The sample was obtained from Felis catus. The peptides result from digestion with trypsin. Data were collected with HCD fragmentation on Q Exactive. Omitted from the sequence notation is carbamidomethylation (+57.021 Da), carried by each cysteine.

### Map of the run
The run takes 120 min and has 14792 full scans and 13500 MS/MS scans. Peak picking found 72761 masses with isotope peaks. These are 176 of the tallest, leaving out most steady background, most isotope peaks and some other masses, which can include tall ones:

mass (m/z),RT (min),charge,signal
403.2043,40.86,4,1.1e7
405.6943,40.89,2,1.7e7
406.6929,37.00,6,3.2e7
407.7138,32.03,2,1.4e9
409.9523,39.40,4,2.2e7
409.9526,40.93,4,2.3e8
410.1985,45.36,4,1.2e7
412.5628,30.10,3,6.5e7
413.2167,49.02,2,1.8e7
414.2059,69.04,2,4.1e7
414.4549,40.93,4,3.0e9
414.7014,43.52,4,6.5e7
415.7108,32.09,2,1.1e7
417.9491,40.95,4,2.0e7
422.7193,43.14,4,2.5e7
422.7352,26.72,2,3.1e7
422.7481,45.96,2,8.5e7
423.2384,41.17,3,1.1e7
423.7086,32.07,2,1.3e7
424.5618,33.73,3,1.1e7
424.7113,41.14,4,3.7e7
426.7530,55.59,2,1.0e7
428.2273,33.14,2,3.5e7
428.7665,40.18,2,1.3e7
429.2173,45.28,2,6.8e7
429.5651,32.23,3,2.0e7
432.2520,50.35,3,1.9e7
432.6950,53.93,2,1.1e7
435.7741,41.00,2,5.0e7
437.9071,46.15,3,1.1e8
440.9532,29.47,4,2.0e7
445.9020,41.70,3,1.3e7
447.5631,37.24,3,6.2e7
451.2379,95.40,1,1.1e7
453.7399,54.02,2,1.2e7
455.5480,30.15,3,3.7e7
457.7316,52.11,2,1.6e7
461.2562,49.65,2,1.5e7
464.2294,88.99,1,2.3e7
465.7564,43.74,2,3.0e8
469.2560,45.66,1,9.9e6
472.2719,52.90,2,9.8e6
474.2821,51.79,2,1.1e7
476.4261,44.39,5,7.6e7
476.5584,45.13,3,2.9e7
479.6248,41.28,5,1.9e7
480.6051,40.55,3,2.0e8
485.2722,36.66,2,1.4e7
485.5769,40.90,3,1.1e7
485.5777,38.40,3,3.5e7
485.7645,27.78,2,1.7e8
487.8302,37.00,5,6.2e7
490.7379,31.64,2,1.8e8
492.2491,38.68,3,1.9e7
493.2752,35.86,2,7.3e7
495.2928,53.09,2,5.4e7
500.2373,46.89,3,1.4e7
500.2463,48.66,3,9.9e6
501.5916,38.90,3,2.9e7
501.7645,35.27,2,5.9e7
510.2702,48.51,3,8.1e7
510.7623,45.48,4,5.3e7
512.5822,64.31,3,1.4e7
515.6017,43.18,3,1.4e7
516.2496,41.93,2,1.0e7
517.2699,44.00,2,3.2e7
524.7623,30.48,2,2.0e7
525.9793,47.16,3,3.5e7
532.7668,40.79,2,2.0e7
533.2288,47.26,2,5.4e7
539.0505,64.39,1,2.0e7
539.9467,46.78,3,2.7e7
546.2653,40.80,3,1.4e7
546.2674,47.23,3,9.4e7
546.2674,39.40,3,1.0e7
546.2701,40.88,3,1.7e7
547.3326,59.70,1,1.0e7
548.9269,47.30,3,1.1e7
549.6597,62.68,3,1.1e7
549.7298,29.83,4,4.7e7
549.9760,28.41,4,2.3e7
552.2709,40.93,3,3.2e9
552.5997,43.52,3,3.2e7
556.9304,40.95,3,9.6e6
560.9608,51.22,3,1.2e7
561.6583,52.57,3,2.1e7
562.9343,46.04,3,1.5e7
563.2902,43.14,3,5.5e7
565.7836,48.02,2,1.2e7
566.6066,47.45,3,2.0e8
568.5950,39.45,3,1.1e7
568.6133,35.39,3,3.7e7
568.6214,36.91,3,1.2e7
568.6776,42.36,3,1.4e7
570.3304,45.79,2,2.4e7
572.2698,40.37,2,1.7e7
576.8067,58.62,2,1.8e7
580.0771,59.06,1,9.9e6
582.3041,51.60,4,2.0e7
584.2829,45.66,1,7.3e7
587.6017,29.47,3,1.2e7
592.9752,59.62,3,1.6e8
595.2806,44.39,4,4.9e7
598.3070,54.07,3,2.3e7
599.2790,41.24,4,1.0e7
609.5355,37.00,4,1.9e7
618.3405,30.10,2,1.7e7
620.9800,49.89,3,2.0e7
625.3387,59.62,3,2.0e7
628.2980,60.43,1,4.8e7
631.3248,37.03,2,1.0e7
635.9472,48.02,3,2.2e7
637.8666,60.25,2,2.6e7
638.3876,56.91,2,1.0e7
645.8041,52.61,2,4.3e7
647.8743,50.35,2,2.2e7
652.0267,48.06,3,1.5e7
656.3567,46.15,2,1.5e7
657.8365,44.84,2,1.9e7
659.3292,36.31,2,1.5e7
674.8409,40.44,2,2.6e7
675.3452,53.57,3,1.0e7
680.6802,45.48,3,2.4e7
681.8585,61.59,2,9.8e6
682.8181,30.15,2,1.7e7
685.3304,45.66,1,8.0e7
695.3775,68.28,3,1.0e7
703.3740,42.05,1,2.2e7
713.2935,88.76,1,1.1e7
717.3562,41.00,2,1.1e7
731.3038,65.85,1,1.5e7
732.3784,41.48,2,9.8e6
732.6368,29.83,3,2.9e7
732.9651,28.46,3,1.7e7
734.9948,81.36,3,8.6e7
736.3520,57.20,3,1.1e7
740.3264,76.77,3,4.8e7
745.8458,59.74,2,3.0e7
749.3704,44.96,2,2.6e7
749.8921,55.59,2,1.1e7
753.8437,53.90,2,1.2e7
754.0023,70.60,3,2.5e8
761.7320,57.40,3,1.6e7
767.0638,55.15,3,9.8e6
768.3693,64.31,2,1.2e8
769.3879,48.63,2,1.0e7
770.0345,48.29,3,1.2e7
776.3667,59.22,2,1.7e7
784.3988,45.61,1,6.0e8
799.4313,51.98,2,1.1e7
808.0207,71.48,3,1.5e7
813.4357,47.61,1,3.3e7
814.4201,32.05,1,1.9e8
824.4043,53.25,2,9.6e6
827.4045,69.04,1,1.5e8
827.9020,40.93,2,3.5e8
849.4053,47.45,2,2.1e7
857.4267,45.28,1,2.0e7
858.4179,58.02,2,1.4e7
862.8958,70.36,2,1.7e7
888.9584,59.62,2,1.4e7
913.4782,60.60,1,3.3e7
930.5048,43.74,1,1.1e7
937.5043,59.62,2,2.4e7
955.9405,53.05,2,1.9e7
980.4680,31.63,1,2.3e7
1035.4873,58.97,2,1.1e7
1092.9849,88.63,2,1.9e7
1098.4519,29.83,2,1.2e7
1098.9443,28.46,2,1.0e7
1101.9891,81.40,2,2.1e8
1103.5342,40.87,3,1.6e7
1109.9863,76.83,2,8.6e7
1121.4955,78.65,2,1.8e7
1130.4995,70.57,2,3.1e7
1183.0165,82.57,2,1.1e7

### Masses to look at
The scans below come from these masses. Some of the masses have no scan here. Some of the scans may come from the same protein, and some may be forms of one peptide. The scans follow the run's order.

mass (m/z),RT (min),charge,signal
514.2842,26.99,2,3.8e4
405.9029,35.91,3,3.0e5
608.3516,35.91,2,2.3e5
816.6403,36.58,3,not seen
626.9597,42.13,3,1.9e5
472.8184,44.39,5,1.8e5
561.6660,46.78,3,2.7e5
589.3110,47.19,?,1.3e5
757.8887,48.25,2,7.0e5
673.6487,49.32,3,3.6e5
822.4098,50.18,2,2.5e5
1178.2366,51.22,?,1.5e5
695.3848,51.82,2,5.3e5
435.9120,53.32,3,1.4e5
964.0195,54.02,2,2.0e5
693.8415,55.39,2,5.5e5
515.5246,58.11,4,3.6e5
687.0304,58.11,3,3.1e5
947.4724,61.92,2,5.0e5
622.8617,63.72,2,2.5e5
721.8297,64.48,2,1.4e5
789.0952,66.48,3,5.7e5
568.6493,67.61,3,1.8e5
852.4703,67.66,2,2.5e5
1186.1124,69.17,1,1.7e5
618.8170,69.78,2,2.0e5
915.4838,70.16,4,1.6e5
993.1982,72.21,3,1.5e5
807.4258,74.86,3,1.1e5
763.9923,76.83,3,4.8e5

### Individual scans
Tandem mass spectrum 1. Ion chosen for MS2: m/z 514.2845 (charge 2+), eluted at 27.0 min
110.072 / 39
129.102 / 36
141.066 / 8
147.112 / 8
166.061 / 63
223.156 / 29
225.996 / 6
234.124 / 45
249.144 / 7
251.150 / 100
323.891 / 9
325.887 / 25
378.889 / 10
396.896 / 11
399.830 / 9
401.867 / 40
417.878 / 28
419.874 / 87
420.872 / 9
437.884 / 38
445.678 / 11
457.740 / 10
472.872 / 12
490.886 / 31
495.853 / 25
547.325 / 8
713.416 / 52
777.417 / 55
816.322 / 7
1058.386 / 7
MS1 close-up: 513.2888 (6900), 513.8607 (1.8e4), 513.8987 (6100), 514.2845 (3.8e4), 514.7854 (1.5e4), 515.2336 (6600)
Top hit: no reliable match

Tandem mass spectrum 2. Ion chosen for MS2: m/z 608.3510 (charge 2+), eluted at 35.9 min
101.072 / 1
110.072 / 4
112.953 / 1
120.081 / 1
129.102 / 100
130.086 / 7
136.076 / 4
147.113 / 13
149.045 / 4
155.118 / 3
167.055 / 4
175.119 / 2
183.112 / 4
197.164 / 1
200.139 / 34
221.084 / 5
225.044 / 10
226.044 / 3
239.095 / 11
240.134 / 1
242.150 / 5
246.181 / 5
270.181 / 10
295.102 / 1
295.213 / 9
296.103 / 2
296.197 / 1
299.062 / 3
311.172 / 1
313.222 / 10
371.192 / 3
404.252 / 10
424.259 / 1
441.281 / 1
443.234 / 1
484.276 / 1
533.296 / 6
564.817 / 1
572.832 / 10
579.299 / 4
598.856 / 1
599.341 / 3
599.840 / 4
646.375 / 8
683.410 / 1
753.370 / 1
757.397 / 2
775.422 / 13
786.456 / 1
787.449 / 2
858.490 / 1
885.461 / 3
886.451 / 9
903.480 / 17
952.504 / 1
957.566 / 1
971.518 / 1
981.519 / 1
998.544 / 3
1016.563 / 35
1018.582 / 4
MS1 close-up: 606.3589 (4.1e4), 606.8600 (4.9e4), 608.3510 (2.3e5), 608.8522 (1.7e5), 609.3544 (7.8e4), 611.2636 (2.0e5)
Top hit: AKLQELEGTVK
Estimated confidence: confident
Lower-ranked matches: none
From: Myosin heavy chain 10 (MYH10, A0ABI7Z1Y0)
Annotation: y(1) 147.113, y(2) 246.181, y(4) 404.252, y(5) 533.296, y(6) 646.375, y(7) 775.422, y(8) 903.480, y(9) 1016.563, y(10) 2+ 572.832, b(2) 200.139, b(3) 313.222, b(4) 441.281, b(6) 683.410, y(1)-H2O 129.102, y(1)-NH3 130.086, y(8)-H2O 885.461, y(8)-NH3 886.451, y(8)-H2O 2+ 443.234, y(9)-H2O 998.544, b(2)-NH3 183.112, b(3)-H2O 295.213, b(3)-NH3 296.197, b(4)-NH3 424.259, b(9)-H2O 952.504, precursor-H2O 2+ 599.341, precursor-NH3 2+ 599.840, internal-LQ 242.150, internal-LQE 371.192, internal-LQEL 484.276, Imm-Q 101.072

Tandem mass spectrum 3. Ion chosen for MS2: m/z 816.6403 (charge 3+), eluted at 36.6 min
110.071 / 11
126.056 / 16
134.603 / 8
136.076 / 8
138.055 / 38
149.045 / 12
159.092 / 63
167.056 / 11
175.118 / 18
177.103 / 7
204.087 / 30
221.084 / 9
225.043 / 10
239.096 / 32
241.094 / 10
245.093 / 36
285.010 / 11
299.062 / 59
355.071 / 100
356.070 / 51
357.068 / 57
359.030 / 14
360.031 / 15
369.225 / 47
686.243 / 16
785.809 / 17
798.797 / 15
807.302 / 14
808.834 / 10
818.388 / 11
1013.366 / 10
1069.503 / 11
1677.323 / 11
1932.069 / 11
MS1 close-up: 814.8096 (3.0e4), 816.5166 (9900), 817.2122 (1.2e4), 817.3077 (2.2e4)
Top hit: no peptide assigned

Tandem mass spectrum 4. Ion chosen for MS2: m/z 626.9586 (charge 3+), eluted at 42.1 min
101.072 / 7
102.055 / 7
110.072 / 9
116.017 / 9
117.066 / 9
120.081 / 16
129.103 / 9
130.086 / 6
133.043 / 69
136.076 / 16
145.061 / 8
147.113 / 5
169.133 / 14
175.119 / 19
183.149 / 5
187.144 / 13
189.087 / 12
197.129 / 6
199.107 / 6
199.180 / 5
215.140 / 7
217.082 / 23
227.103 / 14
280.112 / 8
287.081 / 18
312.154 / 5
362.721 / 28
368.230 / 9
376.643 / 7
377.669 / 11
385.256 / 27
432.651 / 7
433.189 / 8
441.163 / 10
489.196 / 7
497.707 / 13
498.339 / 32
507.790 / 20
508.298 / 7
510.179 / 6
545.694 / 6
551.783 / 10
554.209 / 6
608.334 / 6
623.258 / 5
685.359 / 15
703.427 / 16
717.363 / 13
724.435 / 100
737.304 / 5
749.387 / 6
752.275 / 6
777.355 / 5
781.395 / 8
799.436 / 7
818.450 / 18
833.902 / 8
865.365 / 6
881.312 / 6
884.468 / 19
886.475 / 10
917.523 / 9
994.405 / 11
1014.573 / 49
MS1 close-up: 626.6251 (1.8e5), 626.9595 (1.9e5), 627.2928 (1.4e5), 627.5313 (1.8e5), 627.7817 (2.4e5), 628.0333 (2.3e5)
Top hit: LPCHDNQECPELPLR as its M+1 isotope
Estimated confidence: confident
Lower-ranked matches: none
From: Fibulin-1 (FBLN1, A0ABI7Y0T1)
Annotation: y(1) 175.119, y(3) 385.256, y(4) 498.339, y(6) 724.435, y(6) 2+ 362.721, y(7) 884.468, b(5) 623.258, b(6) 737.304, b(7) 865.365, b(7) 2+ 433.189, b(8) 994.405, b(8) 2+ 497.707, y(3)-NH3 368.230, b(8)-NH3 2+ 489.196, a(2) 183.149, internal-PCHD 510.179, internal-PCHDNQ 752.275, Imm-Q 101.072, Imm-E 102.055, Imm-H 110.072, Imm-C(cam) 133.043

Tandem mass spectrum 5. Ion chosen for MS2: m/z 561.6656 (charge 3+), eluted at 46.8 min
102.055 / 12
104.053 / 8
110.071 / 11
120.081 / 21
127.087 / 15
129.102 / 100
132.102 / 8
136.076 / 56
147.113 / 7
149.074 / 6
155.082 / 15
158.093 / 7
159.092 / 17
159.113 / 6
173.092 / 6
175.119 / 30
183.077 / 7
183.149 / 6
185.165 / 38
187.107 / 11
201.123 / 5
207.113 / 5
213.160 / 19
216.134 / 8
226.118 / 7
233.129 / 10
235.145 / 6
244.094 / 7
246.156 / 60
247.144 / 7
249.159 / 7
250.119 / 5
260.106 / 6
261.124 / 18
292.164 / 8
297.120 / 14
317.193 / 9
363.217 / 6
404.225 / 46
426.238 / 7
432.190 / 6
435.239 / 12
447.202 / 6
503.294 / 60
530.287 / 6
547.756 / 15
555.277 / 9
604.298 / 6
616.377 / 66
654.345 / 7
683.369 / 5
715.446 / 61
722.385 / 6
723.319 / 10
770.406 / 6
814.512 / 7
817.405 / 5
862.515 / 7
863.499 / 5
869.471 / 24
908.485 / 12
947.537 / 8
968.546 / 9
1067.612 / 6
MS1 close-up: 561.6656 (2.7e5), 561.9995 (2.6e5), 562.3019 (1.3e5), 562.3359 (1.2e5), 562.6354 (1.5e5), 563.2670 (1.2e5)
Top hit: VSKPTLNEVVIVSAAR
Estimated confidence: confident
Lower-ranked matches: none
From: Acetyl-CoA acetyltransferase, mitochondrial (ACAT1, A0ABI7XE45)
Annotation: y(1) 175.119, y(2) 246.156, y(3) 317.193, y(4) 404.225, y(5) 503.294, y(6) 616.377, y(7) 715.446, y(8) 814.512, b(2) 187.107, b(8) 869.471, b(8) 2+ 435.239, b(9) 968.546, b(10) 1067.612, y(1)-NH3 158.093, b(8)-H2O 2+ 426.238, a(2) 159.113, internal-VI-CO 185.165, internal-VI 213.160, internal-SK 216.134, internal-NE 244.094, internal-PTLNE 555.277, internal-PTLNEV 654.345, Imm-E 102.055

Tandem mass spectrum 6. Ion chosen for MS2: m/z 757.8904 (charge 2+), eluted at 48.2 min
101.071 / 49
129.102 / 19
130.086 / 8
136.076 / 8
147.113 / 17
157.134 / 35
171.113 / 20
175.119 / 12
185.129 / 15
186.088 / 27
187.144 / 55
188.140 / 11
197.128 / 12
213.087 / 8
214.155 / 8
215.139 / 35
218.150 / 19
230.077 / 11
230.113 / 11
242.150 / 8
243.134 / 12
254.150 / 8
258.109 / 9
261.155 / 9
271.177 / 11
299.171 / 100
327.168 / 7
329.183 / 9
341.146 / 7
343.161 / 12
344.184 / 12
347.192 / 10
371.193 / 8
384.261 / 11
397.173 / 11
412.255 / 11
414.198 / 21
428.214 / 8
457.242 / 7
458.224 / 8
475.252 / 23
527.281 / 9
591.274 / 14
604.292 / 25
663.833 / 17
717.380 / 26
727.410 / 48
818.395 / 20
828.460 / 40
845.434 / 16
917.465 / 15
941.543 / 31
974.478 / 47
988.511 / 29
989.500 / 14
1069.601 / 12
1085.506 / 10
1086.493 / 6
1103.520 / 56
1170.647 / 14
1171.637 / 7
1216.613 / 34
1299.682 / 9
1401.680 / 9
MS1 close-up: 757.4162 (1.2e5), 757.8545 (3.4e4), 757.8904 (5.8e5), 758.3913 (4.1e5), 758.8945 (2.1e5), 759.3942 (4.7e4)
Top hit: IGQLEEQLEQEAK
Estimated confidence: confident
Lower-ranked matches: none
From: Myosin heavy chain 10 (MYH10, A0ABI7Z1Y0)
Annotation: y(1) 147.113, y(2) 218.150, y(3) 347.192, y(4) 475.252, y(5) 604.292, y(6) 717.380, y(7) 845.434, y(8) 974.478, y(9) 1103.520, y(10) 1216.613, y(12) 1401.680, b(2) 171.113, b(3) 299.171, b(4) 412.255, y(1)-H2O 129.102, y(1)-NH3 130.086, y(3)-H2O 329.183, y(4)-H2O 457.242, y(4)-NH3 458.224, y(9)-H2O 1085.506, y(9)-NH3 1086.493, y(11)-H2O 2+ 663.833, a(3) 271.177, a(4) 384.261, internal-GQ 186.088, internal-QL-CO 214.155, internal-LE-CO 215.139, internal-EQ-CO 230.113, internal-QL 242.150, internal-LE 243.134, internal-EQ 258.109, internal-QLE 371.193, internal-GQLE 428.214, Imm-Q 101.071

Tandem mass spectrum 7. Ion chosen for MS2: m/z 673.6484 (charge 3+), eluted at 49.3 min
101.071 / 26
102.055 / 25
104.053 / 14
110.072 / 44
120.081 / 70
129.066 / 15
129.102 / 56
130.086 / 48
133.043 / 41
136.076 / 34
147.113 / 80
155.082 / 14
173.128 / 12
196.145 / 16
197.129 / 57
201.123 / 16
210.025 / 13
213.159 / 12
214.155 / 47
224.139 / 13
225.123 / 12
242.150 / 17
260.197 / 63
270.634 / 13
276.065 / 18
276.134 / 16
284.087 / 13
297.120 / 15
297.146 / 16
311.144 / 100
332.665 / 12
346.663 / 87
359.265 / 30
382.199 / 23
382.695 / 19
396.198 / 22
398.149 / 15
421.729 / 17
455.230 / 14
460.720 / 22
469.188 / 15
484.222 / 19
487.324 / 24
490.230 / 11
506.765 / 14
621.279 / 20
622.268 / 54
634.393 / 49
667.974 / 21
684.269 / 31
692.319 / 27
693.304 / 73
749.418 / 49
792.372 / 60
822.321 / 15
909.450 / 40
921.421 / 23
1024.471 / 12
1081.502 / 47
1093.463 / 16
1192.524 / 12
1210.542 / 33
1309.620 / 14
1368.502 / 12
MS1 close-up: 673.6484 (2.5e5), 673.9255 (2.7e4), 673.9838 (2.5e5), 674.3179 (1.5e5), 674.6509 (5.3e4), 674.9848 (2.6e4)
Top hit: QLMEHAVEGDCDFQVLK
Estimated confidence: confident
Lower-ranked matches: none
From: Alpha-2-HS-glycoprotein (AHSG, A0ABI7YYG7)
Annotation: y(1) 147.113, y(2) 260.197, y(3) 359.265, y(4) 487.324, y(5) 634.393, y(6) 749.418, y(7) 909.450, y(7) 2+ 455.230, y(8) 1024.471, y(9) 1081.502, y(10) 1210.542, y(11) 1309.620, b(2) 242.150, y(1)-H2O 129.102, y(1)-NH3 130.086, y(10)-H2O 1192.524, b(2)-H2O 224.139, b(2)-NH3 225.123, b(4)-H2O 484.222, b(5)-H2O 621.279, b(5)-NH3 622.268, b(5)-H2O 2+ 311.144, b(6)-H2O 692.319, b(6)-NH3 693.304, b(6)-H2O 2+ 346.663, b(7)-NH3 792.372, b(7)-H2O 2+ 396.198, b(8)-NH3 921.421, b(8)-H2O 2+ 460.720, b(10)-NH3 1093.463, b(12)-H2O 2+ 684.269, b(14)-NH3 2+ 822.321, a(1) 101.071, a(2) 214.155, precursor-NH3 3+ 667.974, internal-VL 213.159, internal-DC 276.065, internal-FQ 276.134, internal-MEH 398.149, internal-MEHA 469.188, internal-DFQV 490.230, Imm-E 102.055, Imm-M 104.053, Imm-H 110.072, Imm-F 120.081, Imm-C(cam) 133.043

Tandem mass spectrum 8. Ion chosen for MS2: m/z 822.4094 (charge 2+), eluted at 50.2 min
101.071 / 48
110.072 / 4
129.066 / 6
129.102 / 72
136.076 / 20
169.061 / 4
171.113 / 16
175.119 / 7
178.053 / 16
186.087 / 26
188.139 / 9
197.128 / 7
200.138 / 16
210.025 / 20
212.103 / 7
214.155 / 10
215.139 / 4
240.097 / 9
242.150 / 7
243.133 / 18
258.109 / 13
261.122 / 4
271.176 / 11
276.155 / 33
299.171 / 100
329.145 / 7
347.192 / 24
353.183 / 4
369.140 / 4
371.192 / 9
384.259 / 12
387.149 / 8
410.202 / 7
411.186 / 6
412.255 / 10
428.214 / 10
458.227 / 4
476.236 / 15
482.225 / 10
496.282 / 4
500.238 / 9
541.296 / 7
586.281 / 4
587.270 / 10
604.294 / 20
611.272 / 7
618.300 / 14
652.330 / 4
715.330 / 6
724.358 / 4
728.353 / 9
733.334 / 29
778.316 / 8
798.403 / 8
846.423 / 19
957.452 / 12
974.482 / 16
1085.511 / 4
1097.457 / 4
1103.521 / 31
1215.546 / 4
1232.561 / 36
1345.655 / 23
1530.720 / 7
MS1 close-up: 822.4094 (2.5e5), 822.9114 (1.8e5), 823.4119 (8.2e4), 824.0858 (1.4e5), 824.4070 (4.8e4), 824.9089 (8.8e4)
Compared with scan 6, this peptide measures about 129.04 Da heavier. Recurring here: that scan's b(2), b(3) and b(4). Moved by the same mass: that scan's y(1) to 276.155 (y(2) here), y(2) to 347.192 (y(3) here), y(3) to 476.236 (y(4) here), y(4) to 604.294 (y(5) here), y(5) to 733.334 (y(6) here).
Top hit: IGQLEEQLEQEAKE
Estimated confidence: confident
Lower-ranked matches: none
From: Myosin heavy chain 10 (MYH10, A0ABI7Z1Y0)
Annotation: y(2) 276.155, y(3) 347.192, y(4) 476.236, y(5) 604.294, y(6) 733.334, y(7) 846.423, y(8) 974.482, y(9) 1103.521, y(10) 1232.561, y(11) 1345.655, y(13) 1530.720, b(2) 171.113, b(3) 299.171, b(4) 412.255, b(5) 541.296, b(7) 798.403, y(4)-H2O 458.227, y(5)-H2O 586.281, y(5)-NH3 587.270, y(6)-H2O 715.330, y(8)-NH3 957.452, y(9)-H2O 1085.511, y(10)-NH3 1215.546, y(12)-H2O 2+ 728.353, b(6)-H2O 652.330, a(3) 271.176, a(4) 384.259, internal-GQ 186.087, internal-AK 200.138, internal-QL-CO 214.155, internal-LE-CO 215.139, internal-EQ-H2O 240.097, internal-QL 242.150, internal-LE 243.133, internal-EQ 258.109, internal-QEA 329.145, internal-QLE-H2O 353.183, internal-EEQ-H2O 369.140, internal-QLE 371.192, internal-EEQ 387.149, internal-GQLE 428.214, internal-QLEE 500.238, Imm-Q 101.071

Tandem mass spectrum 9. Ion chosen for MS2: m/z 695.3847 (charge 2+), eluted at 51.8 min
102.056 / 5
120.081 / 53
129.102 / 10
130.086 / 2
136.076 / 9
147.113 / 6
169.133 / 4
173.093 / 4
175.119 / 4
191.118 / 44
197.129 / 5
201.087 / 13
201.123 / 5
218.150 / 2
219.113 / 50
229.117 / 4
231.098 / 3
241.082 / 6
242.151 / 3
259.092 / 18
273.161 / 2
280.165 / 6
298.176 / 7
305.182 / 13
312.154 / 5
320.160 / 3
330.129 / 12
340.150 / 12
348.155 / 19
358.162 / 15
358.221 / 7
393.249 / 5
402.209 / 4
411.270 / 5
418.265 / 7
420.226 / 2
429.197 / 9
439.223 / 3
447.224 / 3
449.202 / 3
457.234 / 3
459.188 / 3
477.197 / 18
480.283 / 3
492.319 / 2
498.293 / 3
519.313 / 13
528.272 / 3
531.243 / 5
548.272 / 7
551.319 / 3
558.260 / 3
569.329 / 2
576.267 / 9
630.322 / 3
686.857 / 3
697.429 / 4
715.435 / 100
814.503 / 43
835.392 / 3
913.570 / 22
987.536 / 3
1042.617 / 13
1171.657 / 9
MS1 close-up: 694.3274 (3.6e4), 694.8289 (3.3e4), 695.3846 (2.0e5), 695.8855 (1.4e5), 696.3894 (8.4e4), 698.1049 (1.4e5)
Top hit: FAEEVVPVTISAK
Estimated confidence: confident
Lower-ranked matches: none
From: Acetyl-CoA acetyltransferase, mitochondrial (ACAT1, A0ABI7XE45)
Annotation: y(1) 147.113, y(2) 218.150, y(3) 305.182, y(4) 418.265, y(5) 519.313, y(7) 715.435, y(7) 2+ 358.221, y(8) 814.503, y(9) 913.570, y(10) 1042.617, y(11) 1171.657, b(2) 219.113, b(3) 348.155, b(4) 477.197, b(5) 576.267, y(1)-H2O 129.102, y(1)-NH3 130.086, y(2)-NH3 201.123, y(7)-H2O 697.429, b(4)-H2O 459.188, b(5)-H2O 558.260, a(2) 191.118, a(3) 320.160, a(4) 449.202, a(5) 548.272, internal-VP-CO 169.133, internal-AE-CO 173.093, internal-VP 197.129, internal-AE 201.087, internal-EV 229.117, internal-EE-CO 231.098, internal-EE-H2O 241.082, internal-EE 259.092, internal-PVT-H2O 280.165, internal-PVT 298.176, internal-AEE 330.129, internal-EEV-H2O 340.150, internal-EEV 358.162, internal-AEEV 429.197, internal-PVTIS 498.293, internal-PVTISA 569.329, Imm-E 102.056, Imm-F 120.081

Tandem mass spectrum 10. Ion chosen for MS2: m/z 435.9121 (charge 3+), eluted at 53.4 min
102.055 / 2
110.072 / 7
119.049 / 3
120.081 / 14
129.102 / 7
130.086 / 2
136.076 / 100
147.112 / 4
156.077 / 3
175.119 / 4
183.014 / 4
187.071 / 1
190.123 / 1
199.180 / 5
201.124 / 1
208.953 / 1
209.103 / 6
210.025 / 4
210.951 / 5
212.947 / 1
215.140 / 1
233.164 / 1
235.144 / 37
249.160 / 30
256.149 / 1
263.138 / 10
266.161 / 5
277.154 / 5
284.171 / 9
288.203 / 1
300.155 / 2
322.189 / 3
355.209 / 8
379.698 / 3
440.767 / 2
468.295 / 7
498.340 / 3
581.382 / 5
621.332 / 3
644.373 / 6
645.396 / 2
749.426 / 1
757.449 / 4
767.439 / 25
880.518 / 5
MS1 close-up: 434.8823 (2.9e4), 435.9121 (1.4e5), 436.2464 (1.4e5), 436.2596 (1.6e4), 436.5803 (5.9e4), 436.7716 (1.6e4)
Top hit: YVYIGELLAHK
Estimated confidence: confident
Lower-ranked matches: none
From: Paraoxonase (PON1, A0ABI7WBS0)
Annotation: y(1) 147.112, y(2) 284.171, y(3) 355.209, y(4) 468.295, y(5) 581.382, y(7) 767.439, y(8) 880.518, y(8) 2+ 440.767, b(2) 263.138, y(1)-H2O 129.102, y(1)-NH3 130.086, y(2)-H2O 266.161, y(7)-H2O 749.426, a(2) 235.144, internal-GE 187.071, internal-AH 209.103, internal-YI-CO 249.160, internal-YI 277.154, internal-IGE 300.155, internal-LAH 322.189, Imm-E 102.055, Imm-H 110.072, Imm-Y 136.076

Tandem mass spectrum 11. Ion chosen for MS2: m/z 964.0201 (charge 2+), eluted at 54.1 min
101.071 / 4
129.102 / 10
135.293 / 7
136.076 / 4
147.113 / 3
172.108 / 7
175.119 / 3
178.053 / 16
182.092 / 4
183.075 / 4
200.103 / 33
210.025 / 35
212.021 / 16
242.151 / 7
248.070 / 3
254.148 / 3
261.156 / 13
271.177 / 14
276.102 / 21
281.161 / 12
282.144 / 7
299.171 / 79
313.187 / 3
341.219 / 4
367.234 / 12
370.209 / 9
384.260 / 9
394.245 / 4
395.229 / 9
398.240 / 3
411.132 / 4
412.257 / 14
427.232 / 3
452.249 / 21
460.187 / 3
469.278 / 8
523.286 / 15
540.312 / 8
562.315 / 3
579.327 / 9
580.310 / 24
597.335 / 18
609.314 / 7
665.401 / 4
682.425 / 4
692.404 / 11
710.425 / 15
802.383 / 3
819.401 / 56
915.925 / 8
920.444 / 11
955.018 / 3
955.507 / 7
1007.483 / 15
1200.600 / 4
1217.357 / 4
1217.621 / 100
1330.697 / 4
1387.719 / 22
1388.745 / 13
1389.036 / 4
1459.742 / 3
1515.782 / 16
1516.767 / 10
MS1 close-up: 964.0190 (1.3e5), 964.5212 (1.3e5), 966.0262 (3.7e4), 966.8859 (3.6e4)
Top hit: QAVLGAGLPLSTPCTTVNK
Estimated confidence: confident
Lower-ranked matches: none
From: Acetyl-CoA acetyltransferase, mitochondrial (ACAT1, A0ABI7XE45)
Annotation: y(1) 147.113, y(2) 261.156, y(5) 562.315, y(7) 819.401, y(8) 920.444, y(9) 1007.483, y(11) 1217.621, y(11) 2+ 609.314, y(12) 1330.697, y(13) 1387.719, y(15) 1515.782, b(2) 200.103, b(3) 299.171, b(4) 412.257, b(5) 469.278, b(6) 540.312, b(7) 597.335, b(8) 710.425, y(1)-H2O 129.102, y(7)-NH3 802.383, y(11)-NH3 1200.600, b(2)-H2O 182.092, b(2)-NH3 183.075, b(3)-H2O 281.161, b(3)-NH3 282.144, b(4)-H2O 394.245, b(4)-NH3 395.229, b(5)-NH3 452.249, b(6)-NH3 523.286, b(7)-H2O 579.327, b(7)-NH3 580.310, b(8)-H2O 692.404, a(1) 101.071, a(2) 172.108, a(3) 271.177, a(4) 384.260, a(8) 682.425, precursor-H2O 2+ 955.018, precursor-NH3 2+ 955.507, internal-LGA 242.151, internal-AVLG 341.219, internal-TPCT 460.187

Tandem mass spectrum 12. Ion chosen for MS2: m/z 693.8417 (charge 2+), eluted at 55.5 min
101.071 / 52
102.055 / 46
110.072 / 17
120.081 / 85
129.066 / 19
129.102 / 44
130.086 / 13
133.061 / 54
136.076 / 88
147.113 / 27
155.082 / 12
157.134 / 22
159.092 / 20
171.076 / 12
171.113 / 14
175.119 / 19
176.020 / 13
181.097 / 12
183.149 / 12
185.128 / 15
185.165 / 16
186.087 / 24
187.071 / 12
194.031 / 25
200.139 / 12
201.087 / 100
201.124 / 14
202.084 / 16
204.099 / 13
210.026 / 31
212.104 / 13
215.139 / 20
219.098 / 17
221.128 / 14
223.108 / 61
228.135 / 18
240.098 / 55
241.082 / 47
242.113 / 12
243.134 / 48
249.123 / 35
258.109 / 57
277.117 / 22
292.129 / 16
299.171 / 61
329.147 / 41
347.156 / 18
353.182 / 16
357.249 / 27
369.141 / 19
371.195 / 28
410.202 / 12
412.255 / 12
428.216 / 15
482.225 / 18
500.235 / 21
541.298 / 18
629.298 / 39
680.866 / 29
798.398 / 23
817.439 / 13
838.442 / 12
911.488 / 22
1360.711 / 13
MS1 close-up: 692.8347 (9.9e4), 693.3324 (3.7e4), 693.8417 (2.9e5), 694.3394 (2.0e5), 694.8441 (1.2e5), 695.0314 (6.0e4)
Compared with scan 6, this peptide measures about 128.10 Da lighter. Shared peaks include scan 6's b(2), b(3) and b(4). Shifted by that mass: that scan's y(3) to 219.098 (y(2) here), y(4) to 347.156 (y(3) here).
Top hit: IGQLEEQLEQEA
Estimated confidence: confident
Lower-ranked matches: none
From: Myosin heavy chain 10 (MYH10, A0ABI7Z1Y0)
Annotation: y(2) 219.098, y(3) 347.156, b(2) 171.113, b(3) 299.171, b(4) 412.255, b(5) 541.298, b(7) 798.398, b(8) 911.488, y(2)-H2O 201.087, y(3)-H2O 329.147, Imm-Q 101.071, Imm-E 102.055

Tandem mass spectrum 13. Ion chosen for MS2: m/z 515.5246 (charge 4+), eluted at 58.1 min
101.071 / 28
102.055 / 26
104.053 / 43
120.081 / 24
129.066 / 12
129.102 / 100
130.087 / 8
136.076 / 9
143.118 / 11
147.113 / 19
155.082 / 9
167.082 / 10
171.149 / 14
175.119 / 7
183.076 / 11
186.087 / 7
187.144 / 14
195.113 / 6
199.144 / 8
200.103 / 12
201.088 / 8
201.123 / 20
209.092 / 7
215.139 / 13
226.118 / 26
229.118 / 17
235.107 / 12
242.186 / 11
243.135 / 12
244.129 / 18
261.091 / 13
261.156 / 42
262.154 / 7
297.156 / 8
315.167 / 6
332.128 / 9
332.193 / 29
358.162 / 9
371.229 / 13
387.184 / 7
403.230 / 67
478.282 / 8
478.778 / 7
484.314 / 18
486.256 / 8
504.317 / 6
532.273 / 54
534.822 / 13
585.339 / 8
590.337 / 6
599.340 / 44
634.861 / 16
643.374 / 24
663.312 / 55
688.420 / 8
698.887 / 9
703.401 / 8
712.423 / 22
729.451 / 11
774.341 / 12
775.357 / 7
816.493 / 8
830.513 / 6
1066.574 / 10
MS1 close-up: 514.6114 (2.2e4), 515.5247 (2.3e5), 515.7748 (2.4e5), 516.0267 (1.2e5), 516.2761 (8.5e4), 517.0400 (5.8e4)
Top hit: KLEIDLKDLEAQMEAANK
Estimated confidence: confident
Lower-ranked matches: none
From: Myosin heavy chain 10 (MYH10, A0ABI7Z1Y0)
Annotation: y(1) 147.113, y(2) 261.156, y(3) 332.193, y(4) 403.230, y(5) 532.273, y(6) 663.312, b(2) 242.186, b(3) 371.229, b(4) 484.314, b(5) 599.340, b(6) 712.423, b(9) 2+ 534.822, b(11) 2+ 634.861, b(12) 2+ 698.887, y(1)-H2O 129.102, y(1)-NH3 130.087, y(2)-NH3 244.129, y(3)-NH3 315.167, y(7)-NH3 774.341, y(7)-H2O 2+ 387.184, b(10)-H2O 2+ 590.337, internal-EA-H2O 183.076, internal-AN 186.087, internal-AQ 200.103, internal-EA 201.088, internal-ID-CO 201.123, internal-LE-CO 215.139, internal-ID 229.118, internal-LE 243.135, internal-ME 261.091, internal-MEA 332.128, internal-EID 358.162, internal-KDLE 486.256, Imm-Q 101.071, Imm-E 102.055, Imm-M 104.053

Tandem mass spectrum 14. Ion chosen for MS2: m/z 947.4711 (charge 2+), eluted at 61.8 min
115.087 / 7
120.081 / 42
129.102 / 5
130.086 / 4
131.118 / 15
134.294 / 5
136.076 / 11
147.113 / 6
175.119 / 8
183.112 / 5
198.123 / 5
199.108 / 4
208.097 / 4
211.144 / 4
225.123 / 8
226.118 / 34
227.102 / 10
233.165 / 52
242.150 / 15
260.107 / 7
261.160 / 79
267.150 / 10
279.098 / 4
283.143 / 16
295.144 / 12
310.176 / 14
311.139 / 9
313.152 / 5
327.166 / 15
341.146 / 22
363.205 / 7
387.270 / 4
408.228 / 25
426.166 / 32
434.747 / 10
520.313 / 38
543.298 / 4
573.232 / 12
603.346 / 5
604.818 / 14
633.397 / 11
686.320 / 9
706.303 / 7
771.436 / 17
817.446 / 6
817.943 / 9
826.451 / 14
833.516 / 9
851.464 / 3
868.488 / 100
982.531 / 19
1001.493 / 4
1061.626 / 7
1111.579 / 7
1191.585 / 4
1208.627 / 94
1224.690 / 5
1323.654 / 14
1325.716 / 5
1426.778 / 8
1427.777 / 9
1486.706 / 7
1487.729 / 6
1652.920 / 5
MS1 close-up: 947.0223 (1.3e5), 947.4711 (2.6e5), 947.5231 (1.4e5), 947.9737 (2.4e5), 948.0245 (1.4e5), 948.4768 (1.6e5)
Top hit: IFFYDPENPPASEVIR
Estimated confidence: confident
Lower-ranked matches: none
From: Paraoxonase (PON1, A0ABI7WBS0)
Annotation: y(1) 175.119, y(3) 387.270, y(5) 603.346, y(7) 771.436, y(8) 868.488, y(8) 2+ 434.747, y(9) 982.531, y(10) 1111.579, y(11) 1208.627, y(11) 2+ 604.818, y(12) 1323.654, y(13) 1486.706, b(2) 261.160, b(3) 408.228, b(5) 686.320, y(8)-NH3 851.464, a(2) 233.165, internal-PE-CO 199.108, internal-PE 227.102, internal-FF-CO 267.150, internal-YD 279.098, internal-FY-CO 283.143, internal-FF 295.144, internal-FY 311.139, internal-PEN 341.146, internal-FYD 426.166, internal-FFYD 573.232, Imm-F 120.081, Imm-Y 136.076
Another precursor seems to contribute: LQPQTTYDITVLPIYK, charge 2, m/z 947.02; its peaks: y(1) 147.113, b(2) 242.150, y(2) 310.176, y(4) 520.313, y(5) 633.397, y(7) 833.516, y(9) 1061.626, y(10) 1224.690, y(12) 1426.778

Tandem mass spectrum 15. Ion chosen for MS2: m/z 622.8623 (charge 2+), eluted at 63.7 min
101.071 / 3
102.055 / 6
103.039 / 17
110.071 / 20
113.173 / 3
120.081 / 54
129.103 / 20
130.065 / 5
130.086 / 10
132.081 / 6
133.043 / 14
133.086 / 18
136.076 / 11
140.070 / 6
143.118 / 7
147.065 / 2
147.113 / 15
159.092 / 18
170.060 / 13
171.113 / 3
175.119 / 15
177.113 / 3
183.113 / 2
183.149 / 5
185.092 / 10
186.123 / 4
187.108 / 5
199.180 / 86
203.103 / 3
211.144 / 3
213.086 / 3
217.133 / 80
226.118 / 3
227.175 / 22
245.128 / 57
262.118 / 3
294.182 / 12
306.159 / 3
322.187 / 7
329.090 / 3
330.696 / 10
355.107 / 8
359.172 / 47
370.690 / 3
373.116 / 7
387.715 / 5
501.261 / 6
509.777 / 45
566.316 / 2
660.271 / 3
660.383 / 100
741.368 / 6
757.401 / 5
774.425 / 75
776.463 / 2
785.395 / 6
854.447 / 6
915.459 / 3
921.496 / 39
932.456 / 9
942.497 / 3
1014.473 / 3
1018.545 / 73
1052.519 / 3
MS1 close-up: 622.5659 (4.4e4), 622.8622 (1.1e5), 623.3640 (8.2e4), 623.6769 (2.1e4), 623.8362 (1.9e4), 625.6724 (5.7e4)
Top hit: LLPFNPQLFR
Estimated confidence: confident
Lower-ranked matches: none
From: Endonuclease domain containing 1 (ENDOD1, A0ABI7XBC2)
Annotation: y(1) 175.119, y(2) 322.187, y(5) 660.383, y(5) 2+ 330.696, y(6) 774.425, y(6) 2+ 387.715, y(7) 921.496, y(8) 1018.545, y(8) 2+ 509.777, y(9) 2+ 566.316, b(2) 227.175, y(6)-NH3 757.401, y(8)-NH3 2+ 501.261, a(2) 199.180, internal-LP-CO 183.149, internal-LP 211.144, internal-PF-CO 217.133, internal-PQ 226.118, internal-PF 245.128, internal-FN 262.118, internal-PFN 359.172, Imm-Q 101.071, Imm-F 120.081

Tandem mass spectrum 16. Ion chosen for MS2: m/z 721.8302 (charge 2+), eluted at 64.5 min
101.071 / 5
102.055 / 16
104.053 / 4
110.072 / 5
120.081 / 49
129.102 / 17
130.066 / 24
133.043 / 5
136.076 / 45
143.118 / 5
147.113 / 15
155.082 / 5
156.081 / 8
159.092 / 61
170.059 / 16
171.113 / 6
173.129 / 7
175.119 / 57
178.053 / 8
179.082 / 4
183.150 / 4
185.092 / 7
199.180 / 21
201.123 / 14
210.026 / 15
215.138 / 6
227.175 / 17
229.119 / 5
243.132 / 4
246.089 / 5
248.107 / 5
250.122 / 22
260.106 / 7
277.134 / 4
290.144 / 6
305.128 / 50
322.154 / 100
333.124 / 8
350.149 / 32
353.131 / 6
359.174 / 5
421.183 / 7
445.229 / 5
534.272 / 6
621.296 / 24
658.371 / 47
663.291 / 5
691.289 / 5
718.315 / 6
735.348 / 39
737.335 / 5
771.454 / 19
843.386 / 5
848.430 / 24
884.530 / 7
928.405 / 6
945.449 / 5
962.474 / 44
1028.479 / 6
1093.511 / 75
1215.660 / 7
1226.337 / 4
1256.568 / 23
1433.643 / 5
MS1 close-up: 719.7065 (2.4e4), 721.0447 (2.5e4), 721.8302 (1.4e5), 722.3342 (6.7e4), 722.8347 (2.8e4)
Top hit: WYMNLNSLMDR
Estimated confidence: confident
Lower-ranked matches: none
From: Endonuclease domain containing 1 (ENDOD1, A0ABI7XBC2)
Annotation: y(1) 175.119, y(2) 290.144, y(3) 421.183, y(4) 534.272, y(5) 621.296, y(6) 735.348, y(7) 848.430, y(8) 962.474, y(9) 1093.511, y(10) 1256.568, b(2) 350.149, y(6)-NH3 718.315, y(6)-H2O 2+ 359.174, y(8)-NH3 945.449, b(5)-NH3 691.289, a(2) 322.154, internal-SL-CO 173.129, internal-SL 201.123, internal-MN 246.089, Imm-M 104.053, Imm-Y 136.076, Imm-W 159.092

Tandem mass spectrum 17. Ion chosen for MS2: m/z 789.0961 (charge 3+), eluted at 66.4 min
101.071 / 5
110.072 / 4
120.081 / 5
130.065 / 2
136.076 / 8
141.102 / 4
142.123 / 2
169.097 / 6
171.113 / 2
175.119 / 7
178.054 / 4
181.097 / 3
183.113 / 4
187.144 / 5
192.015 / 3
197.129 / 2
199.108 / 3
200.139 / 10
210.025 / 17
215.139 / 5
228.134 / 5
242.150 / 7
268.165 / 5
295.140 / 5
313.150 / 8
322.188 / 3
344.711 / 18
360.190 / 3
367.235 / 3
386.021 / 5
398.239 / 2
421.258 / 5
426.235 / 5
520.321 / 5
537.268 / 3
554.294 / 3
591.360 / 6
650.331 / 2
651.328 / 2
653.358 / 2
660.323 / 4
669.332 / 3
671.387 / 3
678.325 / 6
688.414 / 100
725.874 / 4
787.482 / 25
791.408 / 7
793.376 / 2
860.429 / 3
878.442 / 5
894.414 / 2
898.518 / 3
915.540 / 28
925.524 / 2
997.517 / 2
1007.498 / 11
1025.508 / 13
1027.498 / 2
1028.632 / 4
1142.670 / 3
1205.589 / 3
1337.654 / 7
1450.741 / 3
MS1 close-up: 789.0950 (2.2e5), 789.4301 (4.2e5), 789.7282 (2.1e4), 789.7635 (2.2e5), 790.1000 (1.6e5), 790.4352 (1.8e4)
Top hit: ITYYHLSFPTNIQVPAVVFR
Estimated confidence: confident
Lower-ranked matches: none
From: Fibulin-1 (FBLN1, A0ABI7Y0T1)
Annotation: y(1) 175.119, y(2) 322.188, y(3) 421.258, y(4) 520.321, y(5) 591.360, y(6) 688.414, y(6) 2+ 344.711, y(7) 787.482, y(8) 915.540, y(9) 1028.632, y(10) 1142.670, b(2) 215.139, b(5) 678.325, b(6) 791.408, b(7) 878.442, b(8) 1025.508, b(11) 1337.654, b(11) 2+ 669.332, b(12) 1450.741, b(12) 2+ 725.874, y(6)-NH3 671.387, y(8)-NH3 898.518, b(2)-H2O 197.129, b(3)-H2O 360.190, b(5)-H2O 660.323, b(7)-H2O 860.429, b(8)-H2O 1007.498, b(10)-H2O 1205.589, a(2) 187.144, a(5) 650.331, a(8) 997.517, internal-PA-CO 141.102, internal-PA 169.097, internal-AV 171.113, internal-PT-H2O 181.097, internal-PT 199.108, internal-NI-CO 200.139, internal-NI 228.134, internal-IQ 242.150, internal-VPA 268.165, internal-PTN-H2O 295.140, internal-PTN 313.150, internal-VPAV 367.235, internal-PTNI 426.235, internal-PTNIQ 554.294, internal-PTNIQV 653.358, Imm-Q 101.071, Imm-H 110.072, Imm-F 120.081, Imm-Y 136.076

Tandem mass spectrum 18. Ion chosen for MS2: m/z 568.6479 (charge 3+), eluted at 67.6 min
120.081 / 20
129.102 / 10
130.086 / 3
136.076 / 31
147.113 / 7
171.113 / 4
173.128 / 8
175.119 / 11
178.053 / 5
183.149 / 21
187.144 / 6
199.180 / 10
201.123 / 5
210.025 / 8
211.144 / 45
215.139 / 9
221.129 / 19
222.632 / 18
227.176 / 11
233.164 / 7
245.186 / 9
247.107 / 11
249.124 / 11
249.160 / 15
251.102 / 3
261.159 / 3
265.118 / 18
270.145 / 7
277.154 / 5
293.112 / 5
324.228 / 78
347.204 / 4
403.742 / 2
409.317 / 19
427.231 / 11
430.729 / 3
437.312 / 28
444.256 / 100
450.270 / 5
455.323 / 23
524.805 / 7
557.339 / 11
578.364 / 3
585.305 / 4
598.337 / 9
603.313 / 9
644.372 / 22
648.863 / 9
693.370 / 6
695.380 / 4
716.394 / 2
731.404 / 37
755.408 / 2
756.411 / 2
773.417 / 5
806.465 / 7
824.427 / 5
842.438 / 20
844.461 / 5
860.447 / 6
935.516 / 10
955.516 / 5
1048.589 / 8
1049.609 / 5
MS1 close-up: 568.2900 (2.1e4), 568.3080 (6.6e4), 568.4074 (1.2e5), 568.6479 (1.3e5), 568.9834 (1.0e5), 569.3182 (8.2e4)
Top hit: TPIGSFLGSLSSLPATR
Estimated confidence: confident
Lower-ranked matches: none
From: Acetyl-CoA acetyltransferase, mitochondrial (ACAT1, A0ABI7XE45)
Annotation: y(1) 175.119, y(3) 347.204, y(4) 444.256, y(4) 2+ 222.632, y(5) 557.339, y(6) 644.372, y(7) 731.404, b(6) 603.313, b(7) 716.394, b(8) 773.417, b(9) 860.447, y(4)-NH3 427.231, b(6)-H2O 585.305, b(8)-H2O 755.408, b(9)-H2O 842.438, b(10)-H2O 955.516, a(2) 171.113, internal-PAT 270.145, Imm-F 120.081

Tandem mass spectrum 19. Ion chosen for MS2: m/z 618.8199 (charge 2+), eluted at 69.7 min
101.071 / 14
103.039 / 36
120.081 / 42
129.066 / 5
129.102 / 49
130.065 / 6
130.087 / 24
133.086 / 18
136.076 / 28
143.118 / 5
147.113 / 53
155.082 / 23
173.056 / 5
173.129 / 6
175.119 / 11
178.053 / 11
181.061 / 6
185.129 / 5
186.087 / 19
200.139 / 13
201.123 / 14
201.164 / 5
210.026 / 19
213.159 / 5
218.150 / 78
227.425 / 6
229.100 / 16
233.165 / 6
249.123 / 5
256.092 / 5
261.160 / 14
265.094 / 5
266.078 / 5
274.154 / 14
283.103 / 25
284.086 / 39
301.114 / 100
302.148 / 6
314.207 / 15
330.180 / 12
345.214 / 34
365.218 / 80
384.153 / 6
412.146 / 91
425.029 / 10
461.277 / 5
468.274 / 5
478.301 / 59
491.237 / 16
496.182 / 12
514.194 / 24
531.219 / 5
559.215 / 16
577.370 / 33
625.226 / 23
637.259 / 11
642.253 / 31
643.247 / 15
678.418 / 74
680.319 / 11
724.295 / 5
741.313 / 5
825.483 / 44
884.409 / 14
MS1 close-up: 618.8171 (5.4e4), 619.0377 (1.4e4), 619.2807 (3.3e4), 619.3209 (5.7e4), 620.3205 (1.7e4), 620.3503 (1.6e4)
Top hit: [Gln->pyro-Glu]-QDGQFTVLFAK
Estimated confidence: confident
Lower-ranked matches: none
From: Alpha-2-HS-glycoprotein (AHSG, A0ABI7YYG7)
Annotation: y(1) 147.113, y(2) 218.150, y(3) 365.218, y(4) 478.301, y(5) 577.370, y(6) 678.418, y(7) 825.483, b(3) 284.086, b(4) 412.146, b(5) 559.215, y(1)-H2O 129.102, y(1)-NH3 130.087, y(2)-H2O 200.139, y(2)-NH3 201.123, y(4)-NH3 461.277, y(8)-H2O 2+ 468.274, b(3)-H2O 266.078, b(6)-H2O 642.253, b(7)-H2O 741.313, a(3) 256.092, a(4) 384.153, a(5) 531.219, internal-DG 173.056, internal-GQ 186.087, internal-VL 213.159, internal-LF-CO 233.165, internal-FT 249.123, internal-LF 261.160, internal-DGQ 301.114, internal-TVL 314.207, Imm-Q 101.071, Imm-F 120.081

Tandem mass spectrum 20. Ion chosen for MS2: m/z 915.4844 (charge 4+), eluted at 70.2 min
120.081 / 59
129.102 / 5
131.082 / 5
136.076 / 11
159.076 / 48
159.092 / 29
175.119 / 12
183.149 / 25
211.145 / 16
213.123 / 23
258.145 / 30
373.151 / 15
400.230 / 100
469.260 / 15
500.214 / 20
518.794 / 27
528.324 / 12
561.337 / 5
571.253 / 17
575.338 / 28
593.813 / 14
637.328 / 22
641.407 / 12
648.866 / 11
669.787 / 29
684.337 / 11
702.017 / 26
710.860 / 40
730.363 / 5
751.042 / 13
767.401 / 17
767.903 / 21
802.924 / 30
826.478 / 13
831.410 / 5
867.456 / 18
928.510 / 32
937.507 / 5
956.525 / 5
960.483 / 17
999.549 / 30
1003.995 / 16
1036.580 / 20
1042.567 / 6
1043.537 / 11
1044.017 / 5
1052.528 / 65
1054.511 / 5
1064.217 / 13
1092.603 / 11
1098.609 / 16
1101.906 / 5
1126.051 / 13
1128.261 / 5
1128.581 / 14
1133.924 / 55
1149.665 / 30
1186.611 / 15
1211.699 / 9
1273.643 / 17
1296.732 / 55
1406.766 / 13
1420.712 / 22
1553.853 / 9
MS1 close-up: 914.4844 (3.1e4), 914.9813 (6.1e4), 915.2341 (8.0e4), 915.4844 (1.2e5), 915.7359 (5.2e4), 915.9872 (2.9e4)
Top hit: TGVPIVNLRDEVLFPSWEALFSGSSEGQLKPGAR as its M+2 isotope
Estimated confidence: confident
Lower-ranked matches: none
From: Thrombospondin-like N-terminal domain-containing protein (COL18A1, A0ABI7ZPG2)
Annotation: y(1) 175.119, y(4) 400.230, y(5) 528.324, y(6) 641.407, y(8) 826.478, y(10) 1042.567, y(12) 1186.611, y(12) 2+ 593.813, y(13) 1273.643, y(13) 2+ 637.328, y(14) 1420.712, y(14) 2+ 710.860, y(15) 2+ 767.401, y(16) 2+ 802.924, y(17) 2+ 867.456, y(18) 2+ 960.483, y(19) 2+ 1003.995, y(20) 2+ 1052.528, y(20) 3+ 702.017, y(21) 2+ 1126.051, y(21) 3+ 751.042, y(31) 3+ 1133.924, b(2) 159.076, b(3) 258.145, b(14) 1553.853, y(9)-H2O 937.507, y(9)-H2O 2+ 469.260, y(20)-NH3 2+ 1044.017, a(2) 131.082, internal-PI-CO 183.149, internal-PI 211.145, internal-PSWE 500.214, internal-PSWEA 571.253, internal-PSWEAL 684.337, Imm-F 120.081, Imm-W 159.092, y(15) 2+ isotope 767.903

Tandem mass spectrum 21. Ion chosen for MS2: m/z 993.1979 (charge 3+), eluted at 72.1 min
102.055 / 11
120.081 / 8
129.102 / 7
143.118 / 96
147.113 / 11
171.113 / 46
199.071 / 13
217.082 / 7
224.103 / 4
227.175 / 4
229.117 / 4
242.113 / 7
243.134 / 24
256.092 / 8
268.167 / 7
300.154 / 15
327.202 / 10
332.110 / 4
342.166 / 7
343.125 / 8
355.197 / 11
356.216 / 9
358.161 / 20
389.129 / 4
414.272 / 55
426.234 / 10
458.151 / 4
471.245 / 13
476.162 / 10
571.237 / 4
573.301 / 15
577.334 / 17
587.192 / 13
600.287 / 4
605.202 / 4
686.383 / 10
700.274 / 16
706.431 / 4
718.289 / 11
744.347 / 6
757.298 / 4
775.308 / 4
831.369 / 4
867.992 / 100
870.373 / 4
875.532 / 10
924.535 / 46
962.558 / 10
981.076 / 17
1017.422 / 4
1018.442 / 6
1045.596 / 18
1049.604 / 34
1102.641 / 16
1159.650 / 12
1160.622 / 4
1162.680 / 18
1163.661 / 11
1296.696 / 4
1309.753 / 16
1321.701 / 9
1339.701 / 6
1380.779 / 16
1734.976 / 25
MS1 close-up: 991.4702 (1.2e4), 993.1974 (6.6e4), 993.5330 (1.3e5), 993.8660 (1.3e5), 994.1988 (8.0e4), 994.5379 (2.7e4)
Top hit: GIESGSEDLEILPSGLAFISSGLKYPGIK
Estimated confidence: confident
Lower-ranked matches: none
From: Paraoxonase (PON1, A0ABI7WBS0)
Annotation: y(1) 147.113, y(4) 414.272, y(5) 577.334, y(8) 875.532, y(9) 962.558, y(10) 1049.604, y(11) 1162.680, y(12) 1309.753, y(13) 1380.779, y(17) 1734.976, y(17) 2+ 867.992, y(18) 2+ 924.535, y(19) 2+ 981.076, y(20) 2+ 1045.596, y(22) 2+ 1159.650, b(2) 171.113, b(3) 300.154, b(8) 775.308, y(1)-H2O 129.102, b(8)-H2O 757.298, a(2) 143.118, internal-ES-H2O 199.071, internal-ES 217.082, internal-PSG-H2O 224.103, internal-IL 227.175, internal-DL 229.117, internal-PSG 242.113, internal-IE 243.134, internal-PGI 268.167, internal-SED 332.110, internal-LPSG 355.197, internal-LEI 356.216, internal-EDL 358.161, internal-GSED 389.129, internal-PSGLA 426.234, internal-DLEI 471.245, internal-PSGLAF 573.301, Imm-E 102.055, Imm-F 120.081

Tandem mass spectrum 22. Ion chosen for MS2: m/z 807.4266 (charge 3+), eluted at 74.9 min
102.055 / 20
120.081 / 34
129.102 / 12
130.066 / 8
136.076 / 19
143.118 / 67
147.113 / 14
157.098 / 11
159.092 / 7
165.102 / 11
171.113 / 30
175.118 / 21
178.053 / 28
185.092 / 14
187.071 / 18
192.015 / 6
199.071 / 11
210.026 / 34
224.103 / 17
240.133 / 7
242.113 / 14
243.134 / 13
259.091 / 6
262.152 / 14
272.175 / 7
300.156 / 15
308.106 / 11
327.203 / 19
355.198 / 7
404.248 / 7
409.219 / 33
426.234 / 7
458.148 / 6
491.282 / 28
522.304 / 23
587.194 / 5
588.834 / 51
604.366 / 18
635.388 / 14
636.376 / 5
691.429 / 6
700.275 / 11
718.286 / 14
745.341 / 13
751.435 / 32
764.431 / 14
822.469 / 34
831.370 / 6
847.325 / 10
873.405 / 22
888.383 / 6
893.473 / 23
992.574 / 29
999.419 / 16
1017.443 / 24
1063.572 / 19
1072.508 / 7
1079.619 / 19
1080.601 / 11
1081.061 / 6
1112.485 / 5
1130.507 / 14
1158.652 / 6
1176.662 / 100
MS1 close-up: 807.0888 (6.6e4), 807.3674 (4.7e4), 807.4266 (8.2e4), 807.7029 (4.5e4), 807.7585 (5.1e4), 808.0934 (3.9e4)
Top hit: GIESGSEDLEILPSGLAFISSGLK as its M+1 isotope
Estimated confidence: confident
Lower-ranked matches: none
From: Paraoxonase (PON1, A0ABI7WBS0)
Annotation: y(1) 147.113, y(4) 404.248, y(5) 491.282, y(6) 604.366, y(7) 751.435, y(8) 822.469, y(10) 992.574, y(11) 1079.619, y(12) 1176.662, y(12) 2+ 588.834, b(2) 171.113, b(3) 300.156, b(9) 888.383, b(10) 1017.443, b(11) 1130.507, y(1)-H2O 129.102, y(12)-H2O 1158.652, y(13)-H2O 2+ 636.376, b(10)-H2O 999.419, a(2) 143.118, internal-PS-CO 157.098, internal-PS 185.092, internal-PSG-H2O 224.103, internal-PSG 242.113, internal-IE 243.134, internal-LPSG 355.198, internal-PSGLA 426.234, Imm-E 102.055, Imm-F 120.081

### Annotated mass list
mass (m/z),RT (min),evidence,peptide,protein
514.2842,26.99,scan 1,unknown,-
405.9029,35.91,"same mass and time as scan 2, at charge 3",AKLQELEGTVK,MYH10
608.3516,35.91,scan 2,AKLQELEGTVK,MYH10
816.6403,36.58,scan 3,unknown,-
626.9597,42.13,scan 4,LPCHDNQECPELPLR as its M+1 isotope,FBLN1
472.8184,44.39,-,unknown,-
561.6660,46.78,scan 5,VSKPTLNEVVIVSAAR,ACAT1
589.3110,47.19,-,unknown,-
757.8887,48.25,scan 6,IGQLEEQLEQEAK,MYH10
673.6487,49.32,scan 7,QLMEHAVEGDCDFQVLK,AHSG
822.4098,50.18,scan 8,IGQLEEQLEQEAKE,MYH10
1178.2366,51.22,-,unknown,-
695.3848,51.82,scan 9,FAEEVVPVTISAK,ACAT1
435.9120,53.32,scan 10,YVYIGELLAHK,PON1
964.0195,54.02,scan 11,QAVLGAGLPLSTPCTTVNK,ACAT1
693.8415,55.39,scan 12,IGQLEEQLEQEA,MYH10
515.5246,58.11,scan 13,KLEIDLKDLEAQMEAANK,MYH10
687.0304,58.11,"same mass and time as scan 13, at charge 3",KLEIDLKDLEAQMEAANK,MYH10
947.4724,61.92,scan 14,IFFYDPENPPASEVIR,PON1
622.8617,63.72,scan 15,LLPFNPQLFR,ENDOD1
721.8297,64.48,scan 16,WYMNLNSLMDR,ENDOD1
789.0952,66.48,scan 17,ITYYHLSFPTNIQVPAVVFR,FBLN1
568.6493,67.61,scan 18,TPIGSFLGSLSSLPATR,ACAT1
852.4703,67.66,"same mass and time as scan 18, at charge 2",TPIGSFLGSLSSLPATR,ACAT1
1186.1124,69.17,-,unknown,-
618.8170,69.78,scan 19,[Gln->pyro-Glu]-QDGQFTVLFAK,AHSG
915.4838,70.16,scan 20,TGVPIVNLRDEVLFPSWEALFSGSSEGQLKPGAR as its M+2 isotope,COL18A1
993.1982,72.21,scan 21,GIESGSEDLEILPSGLAFISSGLKYPGIK,PON1
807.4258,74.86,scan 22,GIESGSEDLEILPSGLAFISSGLK as its M+1 isotope,PON1
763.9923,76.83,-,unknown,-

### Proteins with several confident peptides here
- Scans 2, 6, 8, 12 and 13: 5 peptides of Myosin heavy chain 10 (MYH10, A0ABI7Z1Y0). These scans cover residues 1642-1659, 1820-1830 and 1844-1857 of its 2026 residues.
- Scans 4 and 17: 2 peptides of Fibulin-1 (FBLN1, A0ABI7Y0T1). These scans cover residues 564-598 of its 676 residues.
- Scans 5, 9, 11 and 18: 4 peptides of Acetyl-CoA acetyltransferase, mitochondrial (ACAT1, A0ABI7XE45). These scans cover residues 34-66, 106-124 and 231-243 of its 427 residues.
- Scans 7 and 19: 2 peptides of Alpha-2-HS-glycoprotein (AHSG, A0ABI7YYG7). These scans cover residues 104-131 of its 361 residues.
- Scans 10, 14, 21 and 22: 4 peptides of Paraoxonase (PON1, A0ABI7WBS0). These scans cover residues 47-75, 234-244 and 291-306 of its 333 residues.
- Scans 15 and 16: 2 peptides of Endonuclease domain containing 1 (ENDOD1, A0ABI7XBC2). These scans cover residues 174-184 and 257-266 of its 500 residues.